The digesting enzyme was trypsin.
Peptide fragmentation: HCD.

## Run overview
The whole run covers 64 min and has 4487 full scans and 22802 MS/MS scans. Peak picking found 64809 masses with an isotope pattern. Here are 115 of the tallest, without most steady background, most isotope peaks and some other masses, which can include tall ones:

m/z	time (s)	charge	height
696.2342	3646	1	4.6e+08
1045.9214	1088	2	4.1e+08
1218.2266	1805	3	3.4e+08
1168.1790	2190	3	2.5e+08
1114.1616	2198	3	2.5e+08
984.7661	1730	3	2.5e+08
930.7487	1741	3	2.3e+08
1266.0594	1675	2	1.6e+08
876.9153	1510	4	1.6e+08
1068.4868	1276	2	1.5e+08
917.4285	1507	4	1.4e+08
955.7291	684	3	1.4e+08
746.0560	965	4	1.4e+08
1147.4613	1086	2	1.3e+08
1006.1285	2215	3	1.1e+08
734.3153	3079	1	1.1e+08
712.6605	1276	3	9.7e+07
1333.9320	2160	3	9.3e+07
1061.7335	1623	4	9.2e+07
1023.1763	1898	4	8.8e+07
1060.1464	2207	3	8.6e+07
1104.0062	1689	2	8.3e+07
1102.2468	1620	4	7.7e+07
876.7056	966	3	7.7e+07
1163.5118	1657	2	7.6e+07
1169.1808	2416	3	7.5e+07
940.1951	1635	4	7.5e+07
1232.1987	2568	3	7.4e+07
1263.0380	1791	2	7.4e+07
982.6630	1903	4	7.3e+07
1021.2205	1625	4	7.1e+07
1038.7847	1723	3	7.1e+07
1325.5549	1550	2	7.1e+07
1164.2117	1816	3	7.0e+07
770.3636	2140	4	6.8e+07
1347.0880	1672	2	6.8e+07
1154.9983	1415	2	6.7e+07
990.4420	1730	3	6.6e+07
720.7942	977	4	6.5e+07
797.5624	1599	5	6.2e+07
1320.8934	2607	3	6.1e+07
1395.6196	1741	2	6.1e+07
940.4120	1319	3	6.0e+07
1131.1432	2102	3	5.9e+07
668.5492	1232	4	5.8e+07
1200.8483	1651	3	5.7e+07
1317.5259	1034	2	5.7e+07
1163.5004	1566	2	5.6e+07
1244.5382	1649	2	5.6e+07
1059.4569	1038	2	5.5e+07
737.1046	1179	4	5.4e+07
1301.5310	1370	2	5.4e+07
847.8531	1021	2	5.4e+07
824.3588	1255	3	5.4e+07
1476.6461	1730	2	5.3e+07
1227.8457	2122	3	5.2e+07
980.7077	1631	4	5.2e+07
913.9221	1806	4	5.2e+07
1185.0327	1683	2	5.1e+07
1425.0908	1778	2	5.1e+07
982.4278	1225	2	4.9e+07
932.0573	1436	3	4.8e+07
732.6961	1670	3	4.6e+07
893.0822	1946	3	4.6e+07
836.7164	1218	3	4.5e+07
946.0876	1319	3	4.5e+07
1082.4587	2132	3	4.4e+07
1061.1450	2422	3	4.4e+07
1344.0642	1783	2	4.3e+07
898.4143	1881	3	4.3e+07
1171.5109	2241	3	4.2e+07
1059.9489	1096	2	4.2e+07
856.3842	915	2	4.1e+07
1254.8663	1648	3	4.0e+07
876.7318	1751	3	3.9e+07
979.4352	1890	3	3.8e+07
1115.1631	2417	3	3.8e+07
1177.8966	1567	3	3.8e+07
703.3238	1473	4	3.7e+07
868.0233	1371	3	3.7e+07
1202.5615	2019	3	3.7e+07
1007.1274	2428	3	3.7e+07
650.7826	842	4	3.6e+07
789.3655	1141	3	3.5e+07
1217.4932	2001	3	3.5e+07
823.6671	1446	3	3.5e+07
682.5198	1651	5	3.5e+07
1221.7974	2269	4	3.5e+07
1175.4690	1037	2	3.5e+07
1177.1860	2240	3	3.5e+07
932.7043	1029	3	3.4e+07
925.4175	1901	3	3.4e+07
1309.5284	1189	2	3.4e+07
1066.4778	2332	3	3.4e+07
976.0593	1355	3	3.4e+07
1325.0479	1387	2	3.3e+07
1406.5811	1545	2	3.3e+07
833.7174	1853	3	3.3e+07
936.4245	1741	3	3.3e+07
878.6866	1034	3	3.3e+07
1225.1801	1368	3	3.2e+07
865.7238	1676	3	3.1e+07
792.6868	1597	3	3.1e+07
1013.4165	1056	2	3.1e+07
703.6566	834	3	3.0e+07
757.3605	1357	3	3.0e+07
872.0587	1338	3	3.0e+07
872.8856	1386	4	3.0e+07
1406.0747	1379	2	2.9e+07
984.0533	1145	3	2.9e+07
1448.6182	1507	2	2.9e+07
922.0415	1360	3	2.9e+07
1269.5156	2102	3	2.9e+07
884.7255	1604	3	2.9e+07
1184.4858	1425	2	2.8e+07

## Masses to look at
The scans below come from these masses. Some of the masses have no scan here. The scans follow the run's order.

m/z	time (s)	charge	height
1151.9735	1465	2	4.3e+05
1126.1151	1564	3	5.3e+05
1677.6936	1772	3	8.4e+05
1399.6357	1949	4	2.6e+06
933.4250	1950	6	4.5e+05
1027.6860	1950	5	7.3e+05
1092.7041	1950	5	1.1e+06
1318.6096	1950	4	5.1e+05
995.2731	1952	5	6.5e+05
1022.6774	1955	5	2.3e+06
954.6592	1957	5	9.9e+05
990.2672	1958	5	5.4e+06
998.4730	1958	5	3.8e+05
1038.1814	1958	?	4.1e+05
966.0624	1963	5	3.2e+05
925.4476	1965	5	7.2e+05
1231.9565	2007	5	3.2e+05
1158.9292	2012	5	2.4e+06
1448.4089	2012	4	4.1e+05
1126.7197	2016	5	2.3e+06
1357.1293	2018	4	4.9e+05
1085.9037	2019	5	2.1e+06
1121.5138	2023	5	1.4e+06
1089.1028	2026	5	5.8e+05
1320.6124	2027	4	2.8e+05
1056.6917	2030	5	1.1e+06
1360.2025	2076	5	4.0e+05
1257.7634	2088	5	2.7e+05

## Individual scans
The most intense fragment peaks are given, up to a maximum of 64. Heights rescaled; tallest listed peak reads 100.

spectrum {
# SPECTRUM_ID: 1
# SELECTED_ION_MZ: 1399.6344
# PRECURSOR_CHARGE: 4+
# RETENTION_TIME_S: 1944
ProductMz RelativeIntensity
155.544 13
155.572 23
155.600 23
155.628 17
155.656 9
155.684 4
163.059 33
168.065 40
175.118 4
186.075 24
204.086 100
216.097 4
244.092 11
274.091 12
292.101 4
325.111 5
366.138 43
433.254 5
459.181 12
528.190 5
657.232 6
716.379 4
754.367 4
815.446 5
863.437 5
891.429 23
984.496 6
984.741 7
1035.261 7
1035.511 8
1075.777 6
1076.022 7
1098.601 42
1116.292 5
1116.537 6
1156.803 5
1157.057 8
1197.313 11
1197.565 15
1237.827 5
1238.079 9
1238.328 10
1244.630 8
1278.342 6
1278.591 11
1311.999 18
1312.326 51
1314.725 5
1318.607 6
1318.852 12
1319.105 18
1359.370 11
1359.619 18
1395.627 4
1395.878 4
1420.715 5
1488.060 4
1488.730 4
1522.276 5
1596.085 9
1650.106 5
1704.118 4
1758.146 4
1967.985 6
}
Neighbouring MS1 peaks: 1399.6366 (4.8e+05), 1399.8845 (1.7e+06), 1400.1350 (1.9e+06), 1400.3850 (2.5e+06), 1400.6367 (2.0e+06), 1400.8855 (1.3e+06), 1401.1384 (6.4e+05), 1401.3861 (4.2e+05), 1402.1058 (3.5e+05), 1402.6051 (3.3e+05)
Fragment assignments: -
Putative IDs: none found

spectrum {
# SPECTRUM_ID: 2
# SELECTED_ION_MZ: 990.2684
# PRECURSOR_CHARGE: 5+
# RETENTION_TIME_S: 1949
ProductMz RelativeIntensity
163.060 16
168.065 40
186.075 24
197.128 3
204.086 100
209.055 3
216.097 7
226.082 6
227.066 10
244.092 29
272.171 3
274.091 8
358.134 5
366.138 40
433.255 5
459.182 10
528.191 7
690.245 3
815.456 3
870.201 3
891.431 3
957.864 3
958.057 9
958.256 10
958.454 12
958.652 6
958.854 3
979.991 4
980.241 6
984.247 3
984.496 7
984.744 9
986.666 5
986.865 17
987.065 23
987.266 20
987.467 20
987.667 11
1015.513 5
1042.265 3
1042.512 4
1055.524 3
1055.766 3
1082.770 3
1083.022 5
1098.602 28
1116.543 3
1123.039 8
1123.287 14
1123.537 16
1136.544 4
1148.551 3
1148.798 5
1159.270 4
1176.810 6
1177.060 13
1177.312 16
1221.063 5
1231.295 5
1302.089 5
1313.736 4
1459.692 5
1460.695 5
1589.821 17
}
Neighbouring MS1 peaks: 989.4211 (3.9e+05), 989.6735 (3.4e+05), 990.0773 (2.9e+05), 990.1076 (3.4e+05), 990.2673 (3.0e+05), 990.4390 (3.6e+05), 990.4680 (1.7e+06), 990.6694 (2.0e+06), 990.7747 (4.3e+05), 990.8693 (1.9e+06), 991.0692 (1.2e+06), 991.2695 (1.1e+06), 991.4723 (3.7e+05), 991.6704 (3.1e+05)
Fragment assignments: -
Putative IDs: no peptide assigned

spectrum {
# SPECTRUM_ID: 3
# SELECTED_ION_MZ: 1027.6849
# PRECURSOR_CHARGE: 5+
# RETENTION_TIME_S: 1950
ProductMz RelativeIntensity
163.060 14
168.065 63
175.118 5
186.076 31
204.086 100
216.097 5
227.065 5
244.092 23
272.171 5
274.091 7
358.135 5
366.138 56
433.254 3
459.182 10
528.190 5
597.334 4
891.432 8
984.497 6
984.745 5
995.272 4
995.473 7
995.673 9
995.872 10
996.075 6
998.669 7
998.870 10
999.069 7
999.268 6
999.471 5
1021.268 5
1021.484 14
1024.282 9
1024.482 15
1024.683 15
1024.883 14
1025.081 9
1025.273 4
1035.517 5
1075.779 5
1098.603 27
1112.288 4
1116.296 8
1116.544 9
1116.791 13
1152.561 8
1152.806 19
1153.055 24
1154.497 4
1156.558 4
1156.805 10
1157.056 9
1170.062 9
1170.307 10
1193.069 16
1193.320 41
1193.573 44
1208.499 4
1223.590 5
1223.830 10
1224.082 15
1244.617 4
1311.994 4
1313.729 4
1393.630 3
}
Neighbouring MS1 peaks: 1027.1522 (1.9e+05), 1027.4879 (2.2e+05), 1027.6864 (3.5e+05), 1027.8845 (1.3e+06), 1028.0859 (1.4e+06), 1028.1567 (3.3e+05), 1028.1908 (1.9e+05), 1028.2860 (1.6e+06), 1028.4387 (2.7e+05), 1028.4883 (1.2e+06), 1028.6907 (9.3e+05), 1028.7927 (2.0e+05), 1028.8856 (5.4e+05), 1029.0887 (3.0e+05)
Fragment assignments: 168.065: ox HexNAc-2H2O, 175.118: y1, 186.076: ox HexNAc-H2O, 204.086: ox HexNAc, 216.097: a2, 227.065: b2-NH3, 244.092: b2, 358.135: b3, 366.138: ox HexHexNAc, 433.254: PVVH internal, 459.182: b4, 528.190: ox Hex2HexNAc, 891.432: b8, 1098.603: y9, 1156.558: Y5^4, 1156.805: Y5^4 isotope, 1157.056: Y5^4 2nd isotope, 1311.994: Y1^3, 1313.729: y11
Putative IDs:
1. DQNTPVVHPPPTPGSC[+57.0215]GHGGVVNISKPSVVQLNWR carrying about 1404 Da of N-glycan of unsettled composition (good, 90%)

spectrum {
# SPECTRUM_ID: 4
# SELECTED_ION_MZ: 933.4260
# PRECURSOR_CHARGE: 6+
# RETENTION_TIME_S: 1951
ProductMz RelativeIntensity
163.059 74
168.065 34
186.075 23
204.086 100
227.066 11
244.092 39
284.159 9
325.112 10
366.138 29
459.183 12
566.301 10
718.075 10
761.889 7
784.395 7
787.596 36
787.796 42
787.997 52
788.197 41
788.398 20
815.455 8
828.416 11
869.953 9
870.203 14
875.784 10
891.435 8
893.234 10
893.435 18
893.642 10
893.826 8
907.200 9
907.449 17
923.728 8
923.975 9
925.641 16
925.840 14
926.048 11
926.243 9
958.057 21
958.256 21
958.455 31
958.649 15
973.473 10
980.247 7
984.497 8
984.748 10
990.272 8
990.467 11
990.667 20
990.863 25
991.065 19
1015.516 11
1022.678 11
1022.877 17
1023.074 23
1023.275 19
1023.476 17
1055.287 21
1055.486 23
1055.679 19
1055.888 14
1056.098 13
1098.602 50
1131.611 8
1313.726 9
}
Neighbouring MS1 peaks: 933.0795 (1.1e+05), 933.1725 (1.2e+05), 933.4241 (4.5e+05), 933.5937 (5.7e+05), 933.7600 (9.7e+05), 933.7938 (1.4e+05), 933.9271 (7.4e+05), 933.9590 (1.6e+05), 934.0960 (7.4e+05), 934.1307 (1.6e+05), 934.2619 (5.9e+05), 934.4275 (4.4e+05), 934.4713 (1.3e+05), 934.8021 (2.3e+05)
Fragment assignments: -
Putative IDs: no confident match

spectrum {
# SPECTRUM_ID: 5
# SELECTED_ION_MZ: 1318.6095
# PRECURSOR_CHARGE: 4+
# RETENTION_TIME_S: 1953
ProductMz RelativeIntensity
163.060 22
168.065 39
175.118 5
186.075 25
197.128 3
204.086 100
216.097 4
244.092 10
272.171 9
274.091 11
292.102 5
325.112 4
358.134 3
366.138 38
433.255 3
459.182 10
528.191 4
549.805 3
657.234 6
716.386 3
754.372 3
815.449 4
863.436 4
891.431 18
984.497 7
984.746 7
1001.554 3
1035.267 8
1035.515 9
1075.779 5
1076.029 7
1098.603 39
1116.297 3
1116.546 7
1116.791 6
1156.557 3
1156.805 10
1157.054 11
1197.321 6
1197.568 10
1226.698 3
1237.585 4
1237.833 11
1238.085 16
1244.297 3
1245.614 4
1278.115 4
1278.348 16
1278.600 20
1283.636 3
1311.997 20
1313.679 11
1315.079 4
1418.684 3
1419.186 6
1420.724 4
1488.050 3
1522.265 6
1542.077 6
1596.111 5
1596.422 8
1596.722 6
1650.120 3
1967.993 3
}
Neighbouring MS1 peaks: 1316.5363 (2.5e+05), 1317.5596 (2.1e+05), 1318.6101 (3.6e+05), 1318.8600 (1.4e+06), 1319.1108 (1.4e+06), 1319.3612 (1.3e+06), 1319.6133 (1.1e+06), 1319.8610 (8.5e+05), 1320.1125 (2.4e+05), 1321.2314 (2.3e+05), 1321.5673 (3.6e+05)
Fragment assignments: 168.065: ox HexNAc-2H2O, 175.118: y1, 186.075: ox HexNAc-H2O, 197.128: PV internal, 204.086: ox HexNAc, 216.097: a2, 244.092: b2, 358.134: b3, 366.138: ox HexHexNAc, 433.255: PVVH internal, 459.182: b4, 528.191: ox Hex2HexNAc, 549.805: y9^2, 716.386: y5, 754.372: b7, 815.449: y6, 863.436: a8, 891.431: b8, 1001.554: y8, 1098.603: y9, 1156.557: Y5^4, 1156.805: Y5^4 isotope, 1157.054: Y5^4 2nd isotope, 1226.698: y10, 1244.297: Y0^3, 1283.636: b12, 1311.997: Y1^3, 1420.724: y27^2
Putative IDs:
1. DQNTPVVHPPPTPGSC[+57.0215]GHGGVVNISKPSVVQLNWR plus an N-glycan near 1541 Da; its composition is open (good, 90%)

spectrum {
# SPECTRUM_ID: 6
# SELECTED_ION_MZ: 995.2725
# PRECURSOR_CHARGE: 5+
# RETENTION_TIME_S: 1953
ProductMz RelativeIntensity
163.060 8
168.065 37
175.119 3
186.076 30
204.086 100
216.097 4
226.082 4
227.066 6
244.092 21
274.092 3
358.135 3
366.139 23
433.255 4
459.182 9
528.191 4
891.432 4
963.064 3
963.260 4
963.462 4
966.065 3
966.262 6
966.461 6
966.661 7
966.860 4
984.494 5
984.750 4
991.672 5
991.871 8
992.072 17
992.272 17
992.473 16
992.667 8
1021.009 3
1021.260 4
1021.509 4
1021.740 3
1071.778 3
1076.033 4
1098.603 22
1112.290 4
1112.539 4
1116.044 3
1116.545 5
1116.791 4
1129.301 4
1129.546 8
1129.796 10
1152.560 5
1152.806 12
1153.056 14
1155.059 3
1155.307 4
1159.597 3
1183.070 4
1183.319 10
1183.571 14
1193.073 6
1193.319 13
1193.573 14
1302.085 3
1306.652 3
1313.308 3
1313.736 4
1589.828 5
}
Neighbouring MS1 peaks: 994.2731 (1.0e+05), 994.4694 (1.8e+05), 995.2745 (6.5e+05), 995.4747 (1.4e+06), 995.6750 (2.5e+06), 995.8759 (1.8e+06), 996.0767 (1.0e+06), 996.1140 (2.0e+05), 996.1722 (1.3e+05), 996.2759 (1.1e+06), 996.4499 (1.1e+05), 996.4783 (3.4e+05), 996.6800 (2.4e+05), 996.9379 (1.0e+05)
Fragment assignments: -
Putative IDs: unknown

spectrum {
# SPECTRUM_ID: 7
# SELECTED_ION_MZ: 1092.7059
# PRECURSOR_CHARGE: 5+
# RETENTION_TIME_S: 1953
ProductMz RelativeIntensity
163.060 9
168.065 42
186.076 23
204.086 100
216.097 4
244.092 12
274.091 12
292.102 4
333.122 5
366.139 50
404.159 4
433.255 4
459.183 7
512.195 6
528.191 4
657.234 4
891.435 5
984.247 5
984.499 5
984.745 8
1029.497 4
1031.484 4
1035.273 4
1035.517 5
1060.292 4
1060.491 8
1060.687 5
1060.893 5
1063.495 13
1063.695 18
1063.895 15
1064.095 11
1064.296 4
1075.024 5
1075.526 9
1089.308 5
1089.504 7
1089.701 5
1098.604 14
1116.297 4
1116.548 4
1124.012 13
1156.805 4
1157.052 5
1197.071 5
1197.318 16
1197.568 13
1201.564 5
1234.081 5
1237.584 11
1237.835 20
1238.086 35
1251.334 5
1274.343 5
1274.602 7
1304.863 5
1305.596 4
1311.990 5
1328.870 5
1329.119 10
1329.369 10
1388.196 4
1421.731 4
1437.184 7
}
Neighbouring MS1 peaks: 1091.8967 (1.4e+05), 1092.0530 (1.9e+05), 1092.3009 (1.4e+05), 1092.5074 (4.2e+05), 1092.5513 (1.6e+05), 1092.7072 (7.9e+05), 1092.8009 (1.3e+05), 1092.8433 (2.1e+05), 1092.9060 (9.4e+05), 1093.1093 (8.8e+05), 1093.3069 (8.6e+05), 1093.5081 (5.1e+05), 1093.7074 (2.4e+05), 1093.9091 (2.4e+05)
Fragment assignments: -
Putative IDs: no peptide assigned

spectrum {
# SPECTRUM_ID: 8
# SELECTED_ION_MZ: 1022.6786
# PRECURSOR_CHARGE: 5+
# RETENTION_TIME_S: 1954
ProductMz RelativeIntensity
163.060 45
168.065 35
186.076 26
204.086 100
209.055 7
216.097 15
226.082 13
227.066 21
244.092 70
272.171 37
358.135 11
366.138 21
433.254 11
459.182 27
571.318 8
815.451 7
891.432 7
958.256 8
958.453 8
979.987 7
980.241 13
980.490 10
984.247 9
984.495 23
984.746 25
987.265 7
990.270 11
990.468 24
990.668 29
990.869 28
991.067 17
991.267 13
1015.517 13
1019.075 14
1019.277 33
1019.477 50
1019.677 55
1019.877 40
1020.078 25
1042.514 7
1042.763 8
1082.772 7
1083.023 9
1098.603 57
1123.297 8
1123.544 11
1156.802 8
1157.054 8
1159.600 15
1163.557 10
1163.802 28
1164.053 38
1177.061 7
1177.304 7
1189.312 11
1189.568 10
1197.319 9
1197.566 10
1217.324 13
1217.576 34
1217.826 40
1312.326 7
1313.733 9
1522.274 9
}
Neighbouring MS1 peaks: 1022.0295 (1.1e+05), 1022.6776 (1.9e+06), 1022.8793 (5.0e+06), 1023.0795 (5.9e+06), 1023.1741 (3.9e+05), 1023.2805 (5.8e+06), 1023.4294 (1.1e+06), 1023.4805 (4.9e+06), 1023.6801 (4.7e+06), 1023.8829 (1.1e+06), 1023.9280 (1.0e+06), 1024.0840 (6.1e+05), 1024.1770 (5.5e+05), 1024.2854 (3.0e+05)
Fragment assignments: -
Putative IDs: not identified

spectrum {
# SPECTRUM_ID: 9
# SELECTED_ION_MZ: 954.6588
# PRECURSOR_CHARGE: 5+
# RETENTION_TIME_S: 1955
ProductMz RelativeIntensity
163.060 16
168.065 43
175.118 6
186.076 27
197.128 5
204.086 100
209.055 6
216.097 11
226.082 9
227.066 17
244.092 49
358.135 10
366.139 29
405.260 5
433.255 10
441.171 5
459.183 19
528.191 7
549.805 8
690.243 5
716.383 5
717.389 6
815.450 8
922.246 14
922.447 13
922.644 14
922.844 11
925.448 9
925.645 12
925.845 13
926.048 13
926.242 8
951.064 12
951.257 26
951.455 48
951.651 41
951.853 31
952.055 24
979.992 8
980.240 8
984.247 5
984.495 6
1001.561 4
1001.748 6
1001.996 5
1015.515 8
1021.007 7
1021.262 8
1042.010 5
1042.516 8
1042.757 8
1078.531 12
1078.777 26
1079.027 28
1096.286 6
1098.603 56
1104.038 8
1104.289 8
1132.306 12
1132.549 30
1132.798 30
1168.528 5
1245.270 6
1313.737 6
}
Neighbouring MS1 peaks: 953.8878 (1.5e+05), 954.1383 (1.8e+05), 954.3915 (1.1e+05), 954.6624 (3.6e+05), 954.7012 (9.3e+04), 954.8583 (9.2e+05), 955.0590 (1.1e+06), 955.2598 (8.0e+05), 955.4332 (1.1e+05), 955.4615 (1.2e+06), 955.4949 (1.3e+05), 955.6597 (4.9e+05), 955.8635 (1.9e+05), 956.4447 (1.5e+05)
Fragment assignments: 168.065: ox HexNAc-2H2O, 175.118: y1, 186.076: ox HexNAc-H2O, 197.128: PV internal, 204.086: ox HexNAc, 216.097: a2, 226.082: b2-H2O, 227.066: b2-NH3, 244.092: b2, 358.135: b3, 366.139: ox HexHexNAc, 433.255: PVVH internal, 441.171: b4-H2O, 459.183: b4, 528.191: ox Hex2HexNAc, 549.805: y9^2, 716.383: y5, 815.450: y6, 925.448: Y5^5, 925.645: Y5^5 isotope, 925.845: Y5^5 2nd isotope, 926.048: Y5^5 3rd isotope, 984.247: Y1^4, 984.495: Y1^4 isotope, 1098.603: y9, 1313.737: y11
Putative IDs:
1. DQNTPVVHPPPTPGSC[+57.0215]GHGGVVN[+1038.3751]ISKPSVVQLNWR (good, 90%)

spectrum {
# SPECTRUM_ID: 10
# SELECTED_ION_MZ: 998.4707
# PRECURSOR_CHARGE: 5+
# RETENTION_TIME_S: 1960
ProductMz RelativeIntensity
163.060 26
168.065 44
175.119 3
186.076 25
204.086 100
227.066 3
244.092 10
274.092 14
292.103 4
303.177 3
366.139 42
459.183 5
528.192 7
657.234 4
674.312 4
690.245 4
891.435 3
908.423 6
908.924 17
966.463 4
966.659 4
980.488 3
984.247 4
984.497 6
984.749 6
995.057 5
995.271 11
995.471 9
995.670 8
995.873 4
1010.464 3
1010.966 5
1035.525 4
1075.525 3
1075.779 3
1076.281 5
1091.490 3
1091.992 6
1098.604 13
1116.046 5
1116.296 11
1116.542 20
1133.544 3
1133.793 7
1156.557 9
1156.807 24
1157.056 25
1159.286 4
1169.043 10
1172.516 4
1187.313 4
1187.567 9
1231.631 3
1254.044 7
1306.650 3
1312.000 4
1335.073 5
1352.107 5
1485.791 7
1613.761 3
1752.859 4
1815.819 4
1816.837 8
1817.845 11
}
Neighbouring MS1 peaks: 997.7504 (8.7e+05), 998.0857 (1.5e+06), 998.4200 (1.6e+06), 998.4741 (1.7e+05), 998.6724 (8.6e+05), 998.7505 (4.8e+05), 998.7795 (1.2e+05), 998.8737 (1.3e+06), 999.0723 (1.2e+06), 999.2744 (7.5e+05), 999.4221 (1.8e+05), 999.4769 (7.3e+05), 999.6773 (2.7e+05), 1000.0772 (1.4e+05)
Fragment assignments: -
Putative IDs: unidentified

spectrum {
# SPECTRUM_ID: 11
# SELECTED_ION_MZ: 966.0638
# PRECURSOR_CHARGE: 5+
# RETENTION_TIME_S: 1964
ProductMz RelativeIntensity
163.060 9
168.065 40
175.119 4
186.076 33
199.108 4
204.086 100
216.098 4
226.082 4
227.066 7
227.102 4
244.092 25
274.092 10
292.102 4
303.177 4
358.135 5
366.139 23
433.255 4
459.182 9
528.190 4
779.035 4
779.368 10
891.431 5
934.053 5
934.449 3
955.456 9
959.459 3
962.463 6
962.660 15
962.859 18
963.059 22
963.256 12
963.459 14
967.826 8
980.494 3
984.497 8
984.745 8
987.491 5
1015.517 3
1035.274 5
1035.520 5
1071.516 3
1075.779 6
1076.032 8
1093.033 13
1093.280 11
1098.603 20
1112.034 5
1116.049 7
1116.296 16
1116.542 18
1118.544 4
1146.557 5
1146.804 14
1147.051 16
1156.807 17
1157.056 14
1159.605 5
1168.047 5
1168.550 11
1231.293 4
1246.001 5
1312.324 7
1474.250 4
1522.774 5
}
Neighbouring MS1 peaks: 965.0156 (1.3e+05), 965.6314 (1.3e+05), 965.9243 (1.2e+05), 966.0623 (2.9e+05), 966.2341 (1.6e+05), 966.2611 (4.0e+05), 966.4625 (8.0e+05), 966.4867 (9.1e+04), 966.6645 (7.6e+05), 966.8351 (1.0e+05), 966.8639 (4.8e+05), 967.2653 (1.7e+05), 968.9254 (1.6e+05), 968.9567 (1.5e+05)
Fragment assignments: -
Putative IDs: no reliable match

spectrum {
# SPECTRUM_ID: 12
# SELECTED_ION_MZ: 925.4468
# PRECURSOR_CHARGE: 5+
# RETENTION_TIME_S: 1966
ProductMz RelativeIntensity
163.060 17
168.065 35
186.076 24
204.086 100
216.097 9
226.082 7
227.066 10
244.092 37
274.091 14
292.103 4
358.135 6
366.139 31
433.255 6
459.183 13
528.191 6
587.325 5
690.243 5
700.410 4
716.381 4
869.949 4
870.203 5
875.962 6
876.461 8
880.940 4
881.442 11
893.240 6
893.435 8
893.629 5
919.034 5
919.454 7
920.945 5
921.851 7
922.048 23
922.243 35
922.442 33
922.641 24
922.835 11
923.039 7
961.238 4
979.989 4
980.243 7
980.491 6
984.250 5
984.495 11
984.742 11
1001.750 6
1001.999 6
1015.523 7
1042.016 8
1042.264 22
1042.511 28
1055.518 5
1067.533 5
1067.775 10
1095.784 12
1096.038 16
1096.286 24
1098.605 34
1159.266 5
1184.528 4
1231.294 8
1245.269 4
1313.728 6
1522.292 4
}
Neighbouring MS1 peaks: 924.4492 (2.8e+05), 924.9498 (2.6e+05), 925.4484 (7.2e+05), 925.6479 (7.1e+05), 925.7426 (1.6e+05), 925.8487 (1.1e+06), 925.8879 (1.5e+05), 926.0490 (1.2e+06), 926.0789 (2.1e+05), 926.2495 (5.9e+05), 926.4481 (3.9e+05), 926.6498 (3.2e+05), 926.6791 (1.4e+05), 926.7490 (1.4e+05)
Fragment assignments: -
Putative IDs: not identified

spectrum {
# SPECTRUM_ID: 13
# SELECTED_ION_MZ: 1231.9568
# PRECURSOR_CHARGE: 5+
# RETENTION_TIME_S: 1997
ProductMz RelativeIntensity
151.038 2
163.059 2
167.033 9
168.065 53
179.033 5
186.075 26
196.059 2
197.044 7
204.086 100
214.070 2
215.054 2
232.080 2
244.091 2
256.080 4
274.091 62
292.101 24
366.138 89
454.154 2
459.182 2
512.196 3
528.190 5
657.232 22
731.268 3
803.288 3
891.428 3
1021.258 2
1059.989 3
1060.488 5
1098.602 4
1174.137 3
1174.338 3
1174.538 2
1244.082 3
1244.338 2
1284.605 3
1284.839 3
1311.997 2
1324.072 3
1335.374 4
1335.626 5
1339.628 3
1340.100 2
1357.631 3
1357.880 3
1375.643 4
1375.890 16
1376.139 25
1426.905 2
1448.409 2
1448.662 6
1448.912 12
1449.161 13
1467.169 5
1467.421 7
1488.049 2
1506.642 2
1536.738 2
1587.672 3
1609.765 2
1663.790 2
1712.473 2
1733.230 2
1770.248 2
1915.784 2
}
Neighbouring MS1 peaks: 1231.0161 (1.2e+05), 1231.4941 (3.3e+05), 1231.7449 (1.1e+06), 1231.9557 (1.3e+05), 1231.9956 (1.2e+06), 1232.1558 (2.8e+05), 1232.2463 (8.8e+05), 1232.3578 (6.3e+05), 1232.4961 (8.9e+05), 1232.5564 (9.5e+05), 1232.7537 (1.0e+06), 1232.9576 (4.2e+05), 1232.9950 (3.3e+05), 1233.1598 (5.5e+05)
Fragment assignments: -
Putative IDs: unknown

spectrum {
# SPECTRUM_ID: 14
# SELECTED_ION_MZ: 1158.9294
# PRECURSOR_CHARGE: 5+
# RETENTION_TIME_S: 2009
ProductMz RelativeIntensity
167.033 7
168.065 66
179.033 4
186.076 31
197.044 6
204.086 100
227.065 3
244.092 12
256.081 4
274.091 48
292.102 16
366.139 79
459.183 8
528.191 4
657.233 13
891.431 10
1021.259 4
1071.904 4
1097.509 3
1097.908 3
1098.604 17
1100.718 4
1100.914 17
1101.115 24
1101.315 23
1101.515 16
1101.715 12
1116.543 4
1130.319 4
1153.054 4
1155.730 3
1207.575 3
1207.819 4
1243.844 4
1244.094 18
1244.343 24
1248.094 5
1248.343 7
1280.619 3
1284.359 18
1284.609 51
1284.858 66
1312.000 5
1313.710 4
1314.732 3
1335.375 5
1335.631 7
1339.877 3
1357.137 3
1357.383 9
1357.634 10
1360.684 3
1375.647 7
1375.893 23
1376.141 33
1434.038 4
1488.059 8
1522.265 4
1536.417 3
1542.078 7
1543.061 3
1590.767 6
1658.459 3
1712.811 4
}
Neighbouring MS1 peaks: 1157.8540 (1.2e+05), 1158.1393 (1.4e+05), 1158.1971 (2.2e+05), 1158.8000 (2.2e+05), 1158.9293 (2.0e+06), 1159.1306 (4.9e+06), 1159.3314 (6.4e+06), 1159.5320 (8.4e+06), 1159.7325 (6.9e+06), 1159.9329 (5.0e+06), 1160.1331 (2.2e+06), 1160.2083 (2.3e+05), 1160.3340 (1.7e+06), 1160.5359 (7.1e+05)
Fragment assignments: -
Putative IDs: unidentified

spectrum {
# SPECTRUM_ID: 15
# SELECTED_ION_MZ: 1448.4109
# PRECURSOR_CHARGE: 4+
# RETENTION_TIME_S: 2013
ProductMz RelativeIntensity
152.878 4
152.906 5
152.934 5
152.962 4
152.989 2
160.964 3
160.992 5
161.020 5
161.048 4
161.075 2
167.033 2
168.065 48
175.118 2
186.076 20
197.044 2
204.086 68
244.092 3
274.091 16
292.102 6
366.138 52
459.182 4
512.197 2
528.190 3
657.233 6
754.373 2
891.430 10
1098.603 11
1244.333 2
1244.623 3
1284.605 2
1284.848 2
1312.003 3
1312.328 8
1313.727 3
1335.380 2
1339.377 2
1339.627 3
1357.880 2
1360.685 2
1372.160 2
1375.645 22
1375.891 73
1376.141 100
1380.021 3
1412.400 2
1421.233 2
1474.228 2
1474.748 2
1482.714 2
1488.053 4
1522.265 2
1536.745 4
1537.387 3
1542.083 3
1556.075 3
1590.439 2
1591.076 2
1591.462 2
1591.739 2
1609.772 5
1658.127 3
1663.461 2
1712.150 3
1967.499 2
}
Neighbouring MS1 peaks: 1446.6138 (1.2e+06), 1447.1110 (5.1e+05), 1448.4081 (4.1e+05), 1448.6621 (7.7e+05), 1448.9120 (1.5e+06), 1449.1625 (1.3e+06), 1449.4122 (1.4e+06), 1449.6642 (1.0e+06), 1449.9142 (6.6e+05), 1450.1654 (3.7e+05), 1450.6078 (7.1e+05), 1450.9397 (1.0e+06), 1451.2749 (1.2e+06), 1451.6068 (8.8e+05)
Fragment assignments: 168.065: ox HexNAc-2H2O, 175.118: y1, 186.076: ox HexNAc-H2O, 204.086: ox HexNAc, 244.092: b2, 274.091: ox NeuAc-H2O, 292.102: ox NeuAc, 366.138: ox HexHexNAc, 459.182: b4, 512.197: ox HexHexNAcFuc, 528.190: ox Hex2HexNAc, 657.233: ox HexHexNAcNeuAc, 754.373: b7, 891.430: b8, 1098.603: y9, 1313.727: y11, 1360.685: Y1+Fuc^3, 1967.499: Y1^2
Putative IDs:
1. DQNTPVVHPPPTPGSC[+57.0215]GHGGVVN[+2059.7349]ISKPSVVQLNWR (good, 90%)

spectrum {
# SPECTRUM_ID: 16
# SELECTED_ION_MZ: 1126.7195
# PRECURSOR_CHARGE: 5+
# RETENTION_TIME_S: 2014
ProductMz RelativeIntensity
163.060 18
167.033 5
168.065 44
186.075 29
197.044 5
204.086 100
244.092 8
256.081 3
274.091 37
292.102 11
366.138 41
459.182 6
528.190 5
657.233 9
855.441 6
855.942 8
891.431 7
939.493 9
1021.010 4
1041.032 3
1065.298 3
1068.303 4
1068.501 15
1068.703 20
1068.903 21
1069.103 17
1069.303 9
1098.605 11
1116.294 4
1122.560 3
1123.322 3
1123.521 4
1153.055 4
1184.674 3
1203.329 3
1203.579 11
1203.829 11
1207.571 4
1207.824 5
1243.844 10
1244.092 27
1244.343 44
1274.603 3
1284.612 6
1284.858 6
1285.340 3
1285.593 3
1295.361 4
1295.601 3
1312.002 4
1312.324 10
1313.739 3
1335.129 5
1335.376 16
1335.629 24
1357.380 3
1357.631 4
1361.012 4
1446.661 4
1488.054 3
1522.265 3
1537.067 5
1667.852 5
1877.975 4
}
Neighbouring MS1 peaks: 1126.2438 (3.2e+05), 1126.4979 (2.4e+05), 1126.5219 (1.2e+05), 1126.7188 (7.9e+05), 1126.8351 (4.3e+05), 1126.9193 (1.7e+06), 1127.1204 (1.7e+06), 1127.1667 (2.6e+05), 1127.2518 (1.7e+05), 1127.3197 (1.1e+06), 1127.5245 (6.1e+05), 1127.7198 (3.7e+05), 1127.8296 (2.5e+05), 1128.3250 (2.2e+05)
Fragment assignments: -
Putative IDs: unassigned

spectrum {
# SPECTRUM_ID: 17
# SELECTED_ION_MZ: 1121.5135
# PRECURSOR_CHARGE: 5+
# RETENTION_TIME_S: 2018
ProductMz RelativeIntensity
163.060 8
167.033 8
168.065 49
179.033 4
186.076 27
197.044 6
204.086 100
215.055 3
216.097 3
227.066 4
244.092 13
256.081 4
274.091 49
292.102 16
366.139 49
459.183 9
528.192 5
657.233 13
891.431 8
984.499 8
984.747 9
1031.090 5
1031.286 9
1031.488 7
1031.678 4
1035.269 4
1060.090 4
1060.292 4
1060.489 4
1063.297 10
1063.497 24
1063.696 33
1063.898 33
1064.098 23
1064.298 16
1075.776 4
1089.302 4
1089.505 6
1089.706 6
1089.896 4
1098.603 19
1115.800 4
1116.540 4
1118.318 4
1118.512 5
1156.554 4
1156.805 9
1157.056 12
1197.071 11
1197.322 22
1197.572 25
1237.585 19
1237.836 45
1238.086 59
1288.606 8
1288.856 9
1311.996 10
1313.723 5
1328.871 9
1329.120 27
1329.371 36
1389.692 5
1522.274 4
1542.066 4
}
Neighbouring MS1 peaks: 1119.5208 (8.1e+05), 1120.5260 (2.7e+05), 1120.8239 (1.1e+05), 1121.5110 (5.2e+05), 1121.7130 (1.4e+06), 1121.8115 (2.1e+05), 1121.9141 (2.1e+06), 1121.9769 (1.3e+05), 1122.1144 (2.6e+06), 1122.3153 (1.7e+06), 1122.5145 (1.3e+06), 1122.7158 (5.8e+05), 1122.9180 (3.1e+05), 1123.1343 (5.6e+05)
Fragment assignments: -
Putative IDs: none found

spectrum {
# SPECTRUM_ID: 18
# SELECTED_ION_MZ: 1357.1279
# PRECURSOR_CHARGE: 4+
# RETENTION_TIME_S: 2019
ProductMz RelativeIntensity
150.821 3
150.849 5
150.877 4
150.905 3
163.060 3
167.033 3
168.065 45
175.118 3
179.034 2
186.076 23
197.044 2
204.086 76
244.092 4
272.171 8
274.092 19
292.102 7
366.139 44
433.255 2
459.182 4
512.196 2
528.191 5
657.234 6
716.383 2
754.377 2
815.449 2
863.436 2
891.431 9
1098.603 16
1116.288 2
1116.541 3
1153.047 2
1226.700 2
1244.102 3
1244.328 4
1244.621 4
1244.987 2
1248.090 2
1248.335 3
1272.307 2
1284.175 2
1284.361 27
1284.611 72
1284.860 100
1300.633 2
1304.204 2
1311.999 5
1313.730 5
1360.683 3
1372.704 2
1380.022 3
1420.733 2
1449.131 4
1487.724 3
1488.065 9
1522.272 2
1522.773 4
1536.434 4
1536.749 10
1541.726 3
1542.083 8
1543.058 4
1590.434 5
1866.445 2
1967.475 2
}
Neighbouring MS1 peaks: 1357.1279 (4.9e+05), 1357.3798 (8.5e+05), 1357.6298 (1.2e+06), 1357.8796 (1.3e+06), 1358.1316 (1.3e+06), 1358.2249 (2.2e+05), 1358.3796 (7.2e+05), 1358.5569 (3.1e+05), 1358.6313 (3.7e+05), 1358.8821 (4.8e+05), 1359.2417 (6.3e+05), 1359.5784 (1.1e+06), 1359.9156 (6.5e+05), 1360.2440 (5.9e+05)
Fragment assignments: 168.065: ox HexNAc-2H2O, 175.118: y1, 186.076: ox HexNAc-H2O, 204.086: ox HexNAc, 244.092: b2, 274.092: ox NeuAc-H2O, 292.102: ox NeuAc, 366.139: ox HexHexNAc, 433.255: PVVH internal, 459.182: b4, 512.196: ox HexHexNAcFuc, 528.191: ox Hex2HexNAc, 657.234: ox HexHexNAcNeuAc, 716.383: y5, 754.377: b7, 815.449: y6, 863.436: a8, 891.431: b8, 1098.603: y9, 1153.047: b23^2, 1226.700: y10, 1244.102: b25-H2O^2, 1311.999: Y1^3, 1313.730: y11, 1360.683: Y1+Fuc^3, 1420.733: y27^2, 1487.724: Y4^3, 1488.065: Y4^3 isotope, 1541.726: Y5^3, 1967.475: Y1^2
Putative IDs:
1. DQNTPVVHPPPTPGSC[+57.0215]GHGGVVN[+1694.6027]ISKPSVVQLNWR (good, 90%)

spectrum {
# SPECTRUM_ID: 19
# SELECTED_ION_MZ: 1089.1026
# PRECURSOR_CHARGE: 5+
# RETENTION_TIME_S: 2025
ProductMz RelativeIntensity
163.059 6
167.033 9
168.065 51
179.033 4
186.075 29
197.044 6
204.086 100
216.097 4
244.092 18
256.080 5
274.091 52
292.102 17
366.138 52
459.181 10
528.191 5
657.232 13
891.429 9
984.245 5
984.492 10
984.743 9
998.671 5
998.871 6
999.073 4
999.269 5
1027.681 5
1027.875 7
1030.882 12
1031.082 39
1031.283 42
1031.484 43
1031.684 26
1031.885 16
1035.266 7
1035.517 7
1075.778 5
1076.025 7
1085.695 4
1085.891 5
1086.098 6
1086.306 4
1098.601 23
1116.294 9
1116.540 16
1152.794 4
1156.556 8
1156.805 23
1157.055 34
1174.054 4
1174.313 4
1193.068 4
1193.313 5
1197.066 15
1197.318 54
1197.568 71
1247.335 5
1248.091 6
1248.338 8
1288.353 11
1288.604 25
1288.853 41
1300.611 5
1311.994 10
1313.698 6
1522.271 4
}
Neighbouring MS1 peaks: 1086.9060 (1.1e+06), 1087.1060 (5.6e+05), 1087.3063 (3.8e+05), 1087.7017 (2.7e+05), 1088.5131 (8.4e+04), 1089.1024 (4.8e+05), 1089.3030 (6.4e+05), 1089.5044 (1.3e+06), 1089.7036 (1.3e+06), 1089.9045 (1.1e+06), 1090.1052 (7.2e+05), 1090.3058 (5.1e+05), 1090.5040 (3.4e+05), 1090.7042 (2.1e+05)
Fragment assignments: -
Putative IDs: no peptide assigned

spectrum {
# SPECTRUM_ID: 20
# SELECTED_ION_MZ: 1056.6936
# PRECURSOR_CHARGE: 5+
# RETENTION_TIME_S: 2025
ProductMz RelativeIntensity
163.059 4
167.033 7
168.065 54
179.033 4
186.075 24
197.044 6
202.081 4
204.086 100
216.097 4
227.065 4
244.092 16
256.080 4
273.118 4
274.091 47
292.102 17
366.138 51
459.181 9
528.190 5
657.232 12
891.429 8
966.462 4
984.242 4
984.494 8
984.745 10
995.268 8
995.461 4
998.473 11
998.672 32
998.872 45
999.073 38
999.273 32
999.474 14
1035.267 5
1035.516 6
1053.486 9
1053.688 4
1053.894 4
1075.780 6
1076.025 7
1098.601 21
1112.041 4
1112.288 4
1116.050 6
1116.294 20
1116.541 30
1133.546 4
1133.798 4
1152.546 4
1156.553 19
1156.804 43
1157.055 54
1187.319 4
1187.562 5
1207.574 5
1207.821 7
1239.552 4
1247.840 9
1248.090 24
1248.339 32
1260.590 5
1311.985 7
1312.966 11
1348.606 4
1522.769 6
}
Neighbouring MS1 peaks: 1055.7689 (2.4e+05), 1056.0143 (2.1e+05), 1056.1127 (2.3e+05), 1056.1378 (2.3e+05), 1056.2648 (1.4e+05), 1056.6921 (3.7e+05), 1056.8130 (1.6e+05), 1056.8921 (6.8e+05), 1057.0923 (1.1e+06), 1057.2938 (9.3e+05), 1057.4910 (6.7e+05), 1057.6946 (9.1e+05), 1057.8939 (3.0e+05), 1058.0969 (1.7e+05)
Fragment assignments: -
Putative IDs: unidentified

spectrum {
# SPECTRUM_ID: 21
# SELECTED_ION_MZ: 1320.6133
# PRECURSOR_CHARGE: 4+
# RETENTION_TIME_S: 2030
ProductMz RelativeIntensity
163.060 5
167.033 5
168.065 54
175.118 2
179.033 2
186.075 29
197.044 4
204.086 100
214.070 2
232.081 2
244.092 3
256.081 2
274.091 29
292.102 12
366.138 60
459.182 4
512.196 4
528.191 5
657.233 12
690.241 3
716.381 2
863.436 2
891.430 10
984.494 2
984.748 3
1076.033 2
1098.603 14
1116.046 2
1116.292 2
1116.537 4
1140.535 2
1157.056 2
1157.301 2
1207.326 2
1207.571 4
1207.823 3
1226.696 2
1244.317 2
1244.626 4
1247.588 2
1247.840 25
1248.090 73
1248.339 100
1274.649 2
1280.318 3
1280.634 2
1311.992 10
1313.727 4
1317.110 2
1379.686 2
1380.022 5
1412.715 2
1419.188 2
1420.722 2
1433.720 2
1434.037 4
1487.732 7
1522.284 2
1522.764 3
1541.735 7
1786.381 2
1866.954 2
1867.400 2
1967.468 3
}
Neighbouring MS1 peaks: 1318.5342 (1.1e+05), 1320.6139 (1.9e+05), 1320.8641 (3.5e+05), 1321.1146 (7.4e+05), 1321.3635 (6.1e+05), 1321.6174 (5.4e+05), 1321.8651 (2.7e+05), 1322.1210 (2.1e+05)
Fragment assignments: 168.065: ox HexNAc-2H2O, 175.118: y1, 186.075: ox HexNAc-H2O, 204.086: ox HexNAc, 244.092: b2, 274.091: ox NeuAc-H2O, 292.102: ox NeuAc, 366.138: ox HexHexNAc, 459.182: b4, 528.191: ox Hex2HexNAc, 657.233: ox HexHexNAcNeuAc, 716.381: y5, 863.436: a8, 891.430: b8, 1098.603: y9, 1116.046: Y4^4, 1116.292: Y4^4 isotope, 1116.537: Y4^4 2nd isotope, 1226.696: y10, 1311.992: Y1^3, 1313.727: y11, 1379.686: Y2^3, 1380.022: Y2^3 isotope, 1420.722: y27^2, 1541.735: Y5^3, 1967.468: Y1^2
Putative IDs:
1. DQNTPVVHPPPTPGSC[+57.0215]GHGGVVNISKPSVVQLNWR plus an N-glycan near 1549 Da; its composition is open (good, 90%)

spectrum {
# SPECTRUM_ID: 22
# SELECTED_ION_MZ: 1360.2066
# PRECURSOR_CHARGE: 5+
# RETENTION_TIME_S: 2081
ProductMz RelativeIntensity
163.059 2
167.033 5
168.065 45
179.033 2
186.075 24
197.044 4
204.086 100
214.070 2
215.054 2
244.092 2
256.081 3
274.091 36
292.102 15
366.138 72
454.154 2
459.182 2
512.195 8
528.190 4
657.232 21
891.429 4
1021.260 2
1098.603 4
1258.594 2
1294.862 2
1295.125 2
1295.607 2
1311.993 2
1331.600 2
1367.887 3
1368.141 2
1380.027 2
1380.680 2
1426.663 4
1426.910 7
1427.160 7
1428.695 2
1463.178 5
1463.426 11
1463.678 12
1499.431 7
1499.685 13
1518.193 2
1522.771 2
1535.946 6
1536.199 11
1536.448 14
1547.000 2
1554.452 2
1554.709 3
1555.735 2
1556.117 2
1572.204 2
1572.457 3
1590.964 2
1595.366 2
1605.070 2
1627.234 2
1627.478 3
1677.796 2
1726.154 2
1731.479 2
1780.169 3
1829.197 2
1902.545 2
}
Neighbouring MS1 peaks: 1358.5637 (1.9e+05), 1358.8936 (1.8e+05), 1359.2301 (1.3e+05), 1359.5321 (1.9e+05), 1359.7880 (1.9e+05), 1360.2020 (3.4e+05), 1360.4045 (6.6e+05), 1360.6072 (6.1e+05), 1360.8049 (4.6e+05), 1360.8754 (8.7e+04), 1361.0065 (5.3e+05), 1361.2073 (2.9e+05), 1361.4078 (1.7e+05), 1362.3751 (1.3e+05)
Fragment assignments: -
Putative IDs: unknown

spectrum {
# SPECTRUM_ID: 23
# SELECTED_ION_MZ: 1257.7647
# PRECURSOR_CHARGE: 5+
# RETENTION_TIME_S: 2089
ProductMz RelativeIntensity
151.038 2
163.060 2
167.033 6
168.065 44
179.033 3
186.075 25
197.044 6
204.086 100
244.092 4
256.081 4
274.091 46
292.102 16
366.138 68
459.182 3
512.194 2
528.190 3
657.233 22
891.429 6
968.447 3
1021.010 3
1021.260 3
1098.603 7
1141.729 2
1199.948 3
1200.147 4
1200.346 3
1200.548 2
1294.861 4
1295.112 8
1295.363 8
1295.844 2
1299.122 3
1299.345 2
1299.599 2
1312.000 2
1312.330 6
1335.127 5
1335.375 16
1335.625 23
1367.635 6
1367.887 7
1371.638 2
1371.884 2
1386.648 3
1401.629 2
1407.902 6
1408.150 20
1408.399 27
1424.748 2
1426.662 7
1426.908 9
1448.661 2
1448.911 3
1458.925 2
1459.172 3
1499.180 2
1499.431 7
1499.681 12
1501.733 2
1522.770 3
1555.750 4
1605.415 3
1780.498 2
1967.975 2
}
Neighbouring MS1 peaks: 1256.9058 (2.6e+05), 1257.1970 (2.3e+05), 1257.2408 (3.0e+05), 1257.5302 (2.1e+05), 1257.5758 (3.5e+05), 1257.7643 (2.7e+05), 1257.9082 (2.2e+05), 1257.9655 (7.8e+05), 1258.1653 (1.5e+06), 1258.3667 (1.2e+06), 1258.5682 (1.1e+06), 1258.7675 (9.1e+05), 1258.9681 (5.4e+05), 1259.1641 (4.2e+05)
Fragment assignments: -
Putative IDs: unknown

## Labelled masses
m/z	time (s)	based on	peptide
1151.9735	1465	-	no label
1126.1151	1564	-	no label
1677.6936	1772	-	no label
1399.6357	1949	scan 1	no label
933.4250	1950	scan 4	no label
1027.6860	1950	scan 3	DQNTPVVHPPPTPGSC[+57.0215]GHGGVVNISKPSVVQLNWR plus an N-glycan near 1404 Da; its composition is open
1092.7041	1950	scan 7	no label
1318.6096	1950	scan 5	DQNTPVVHPPPTPGSC[+57.0215]GHGGVVNISKPSVVQLNWR carrying about 1541 Da of N-glycan of unsettled composition
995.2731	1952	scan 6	no label
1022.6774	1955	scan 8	no label
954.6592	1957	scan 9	DQNTPVVHPPPTPGSC[+57.0215]GHGGVVN[+1038.3751]ISKPSVVQLNWR
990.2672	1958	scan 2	no label
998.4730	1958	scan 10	no label
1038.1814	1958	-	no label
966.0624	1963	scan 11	no label
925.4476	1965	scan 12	no label
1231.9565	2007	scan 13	no label
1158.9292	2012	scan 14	no label
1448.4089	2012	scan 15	DQNTPVVHPPPTPGSC[+57.0215]GHGGVVN[+2059.7349]ISKPSVVQLNWR
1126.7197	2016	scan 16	no label
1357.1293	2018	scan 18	DQNTPVVHPPPTPGSC[+57.0215]GHGGVVN[+1694.6027]ISKPSVVQLNWR
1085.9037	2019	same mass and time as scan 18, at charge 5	DQNTPVVHPPPTPGSC[+57.0215]GHGGVVN[+1694.6027]ISKPSVVQLNWR
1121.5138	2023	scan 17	no label
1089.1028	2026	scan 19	no label
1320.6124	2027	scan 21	DQNTPVVHPPPTPGSC[+57.0215]GHGGVVNISKPSVVQLNWR with an N-glycan of about 1549 Da, composition not settled
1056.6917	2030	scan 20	no label
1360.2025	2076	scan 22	no label
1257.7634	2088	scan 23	no label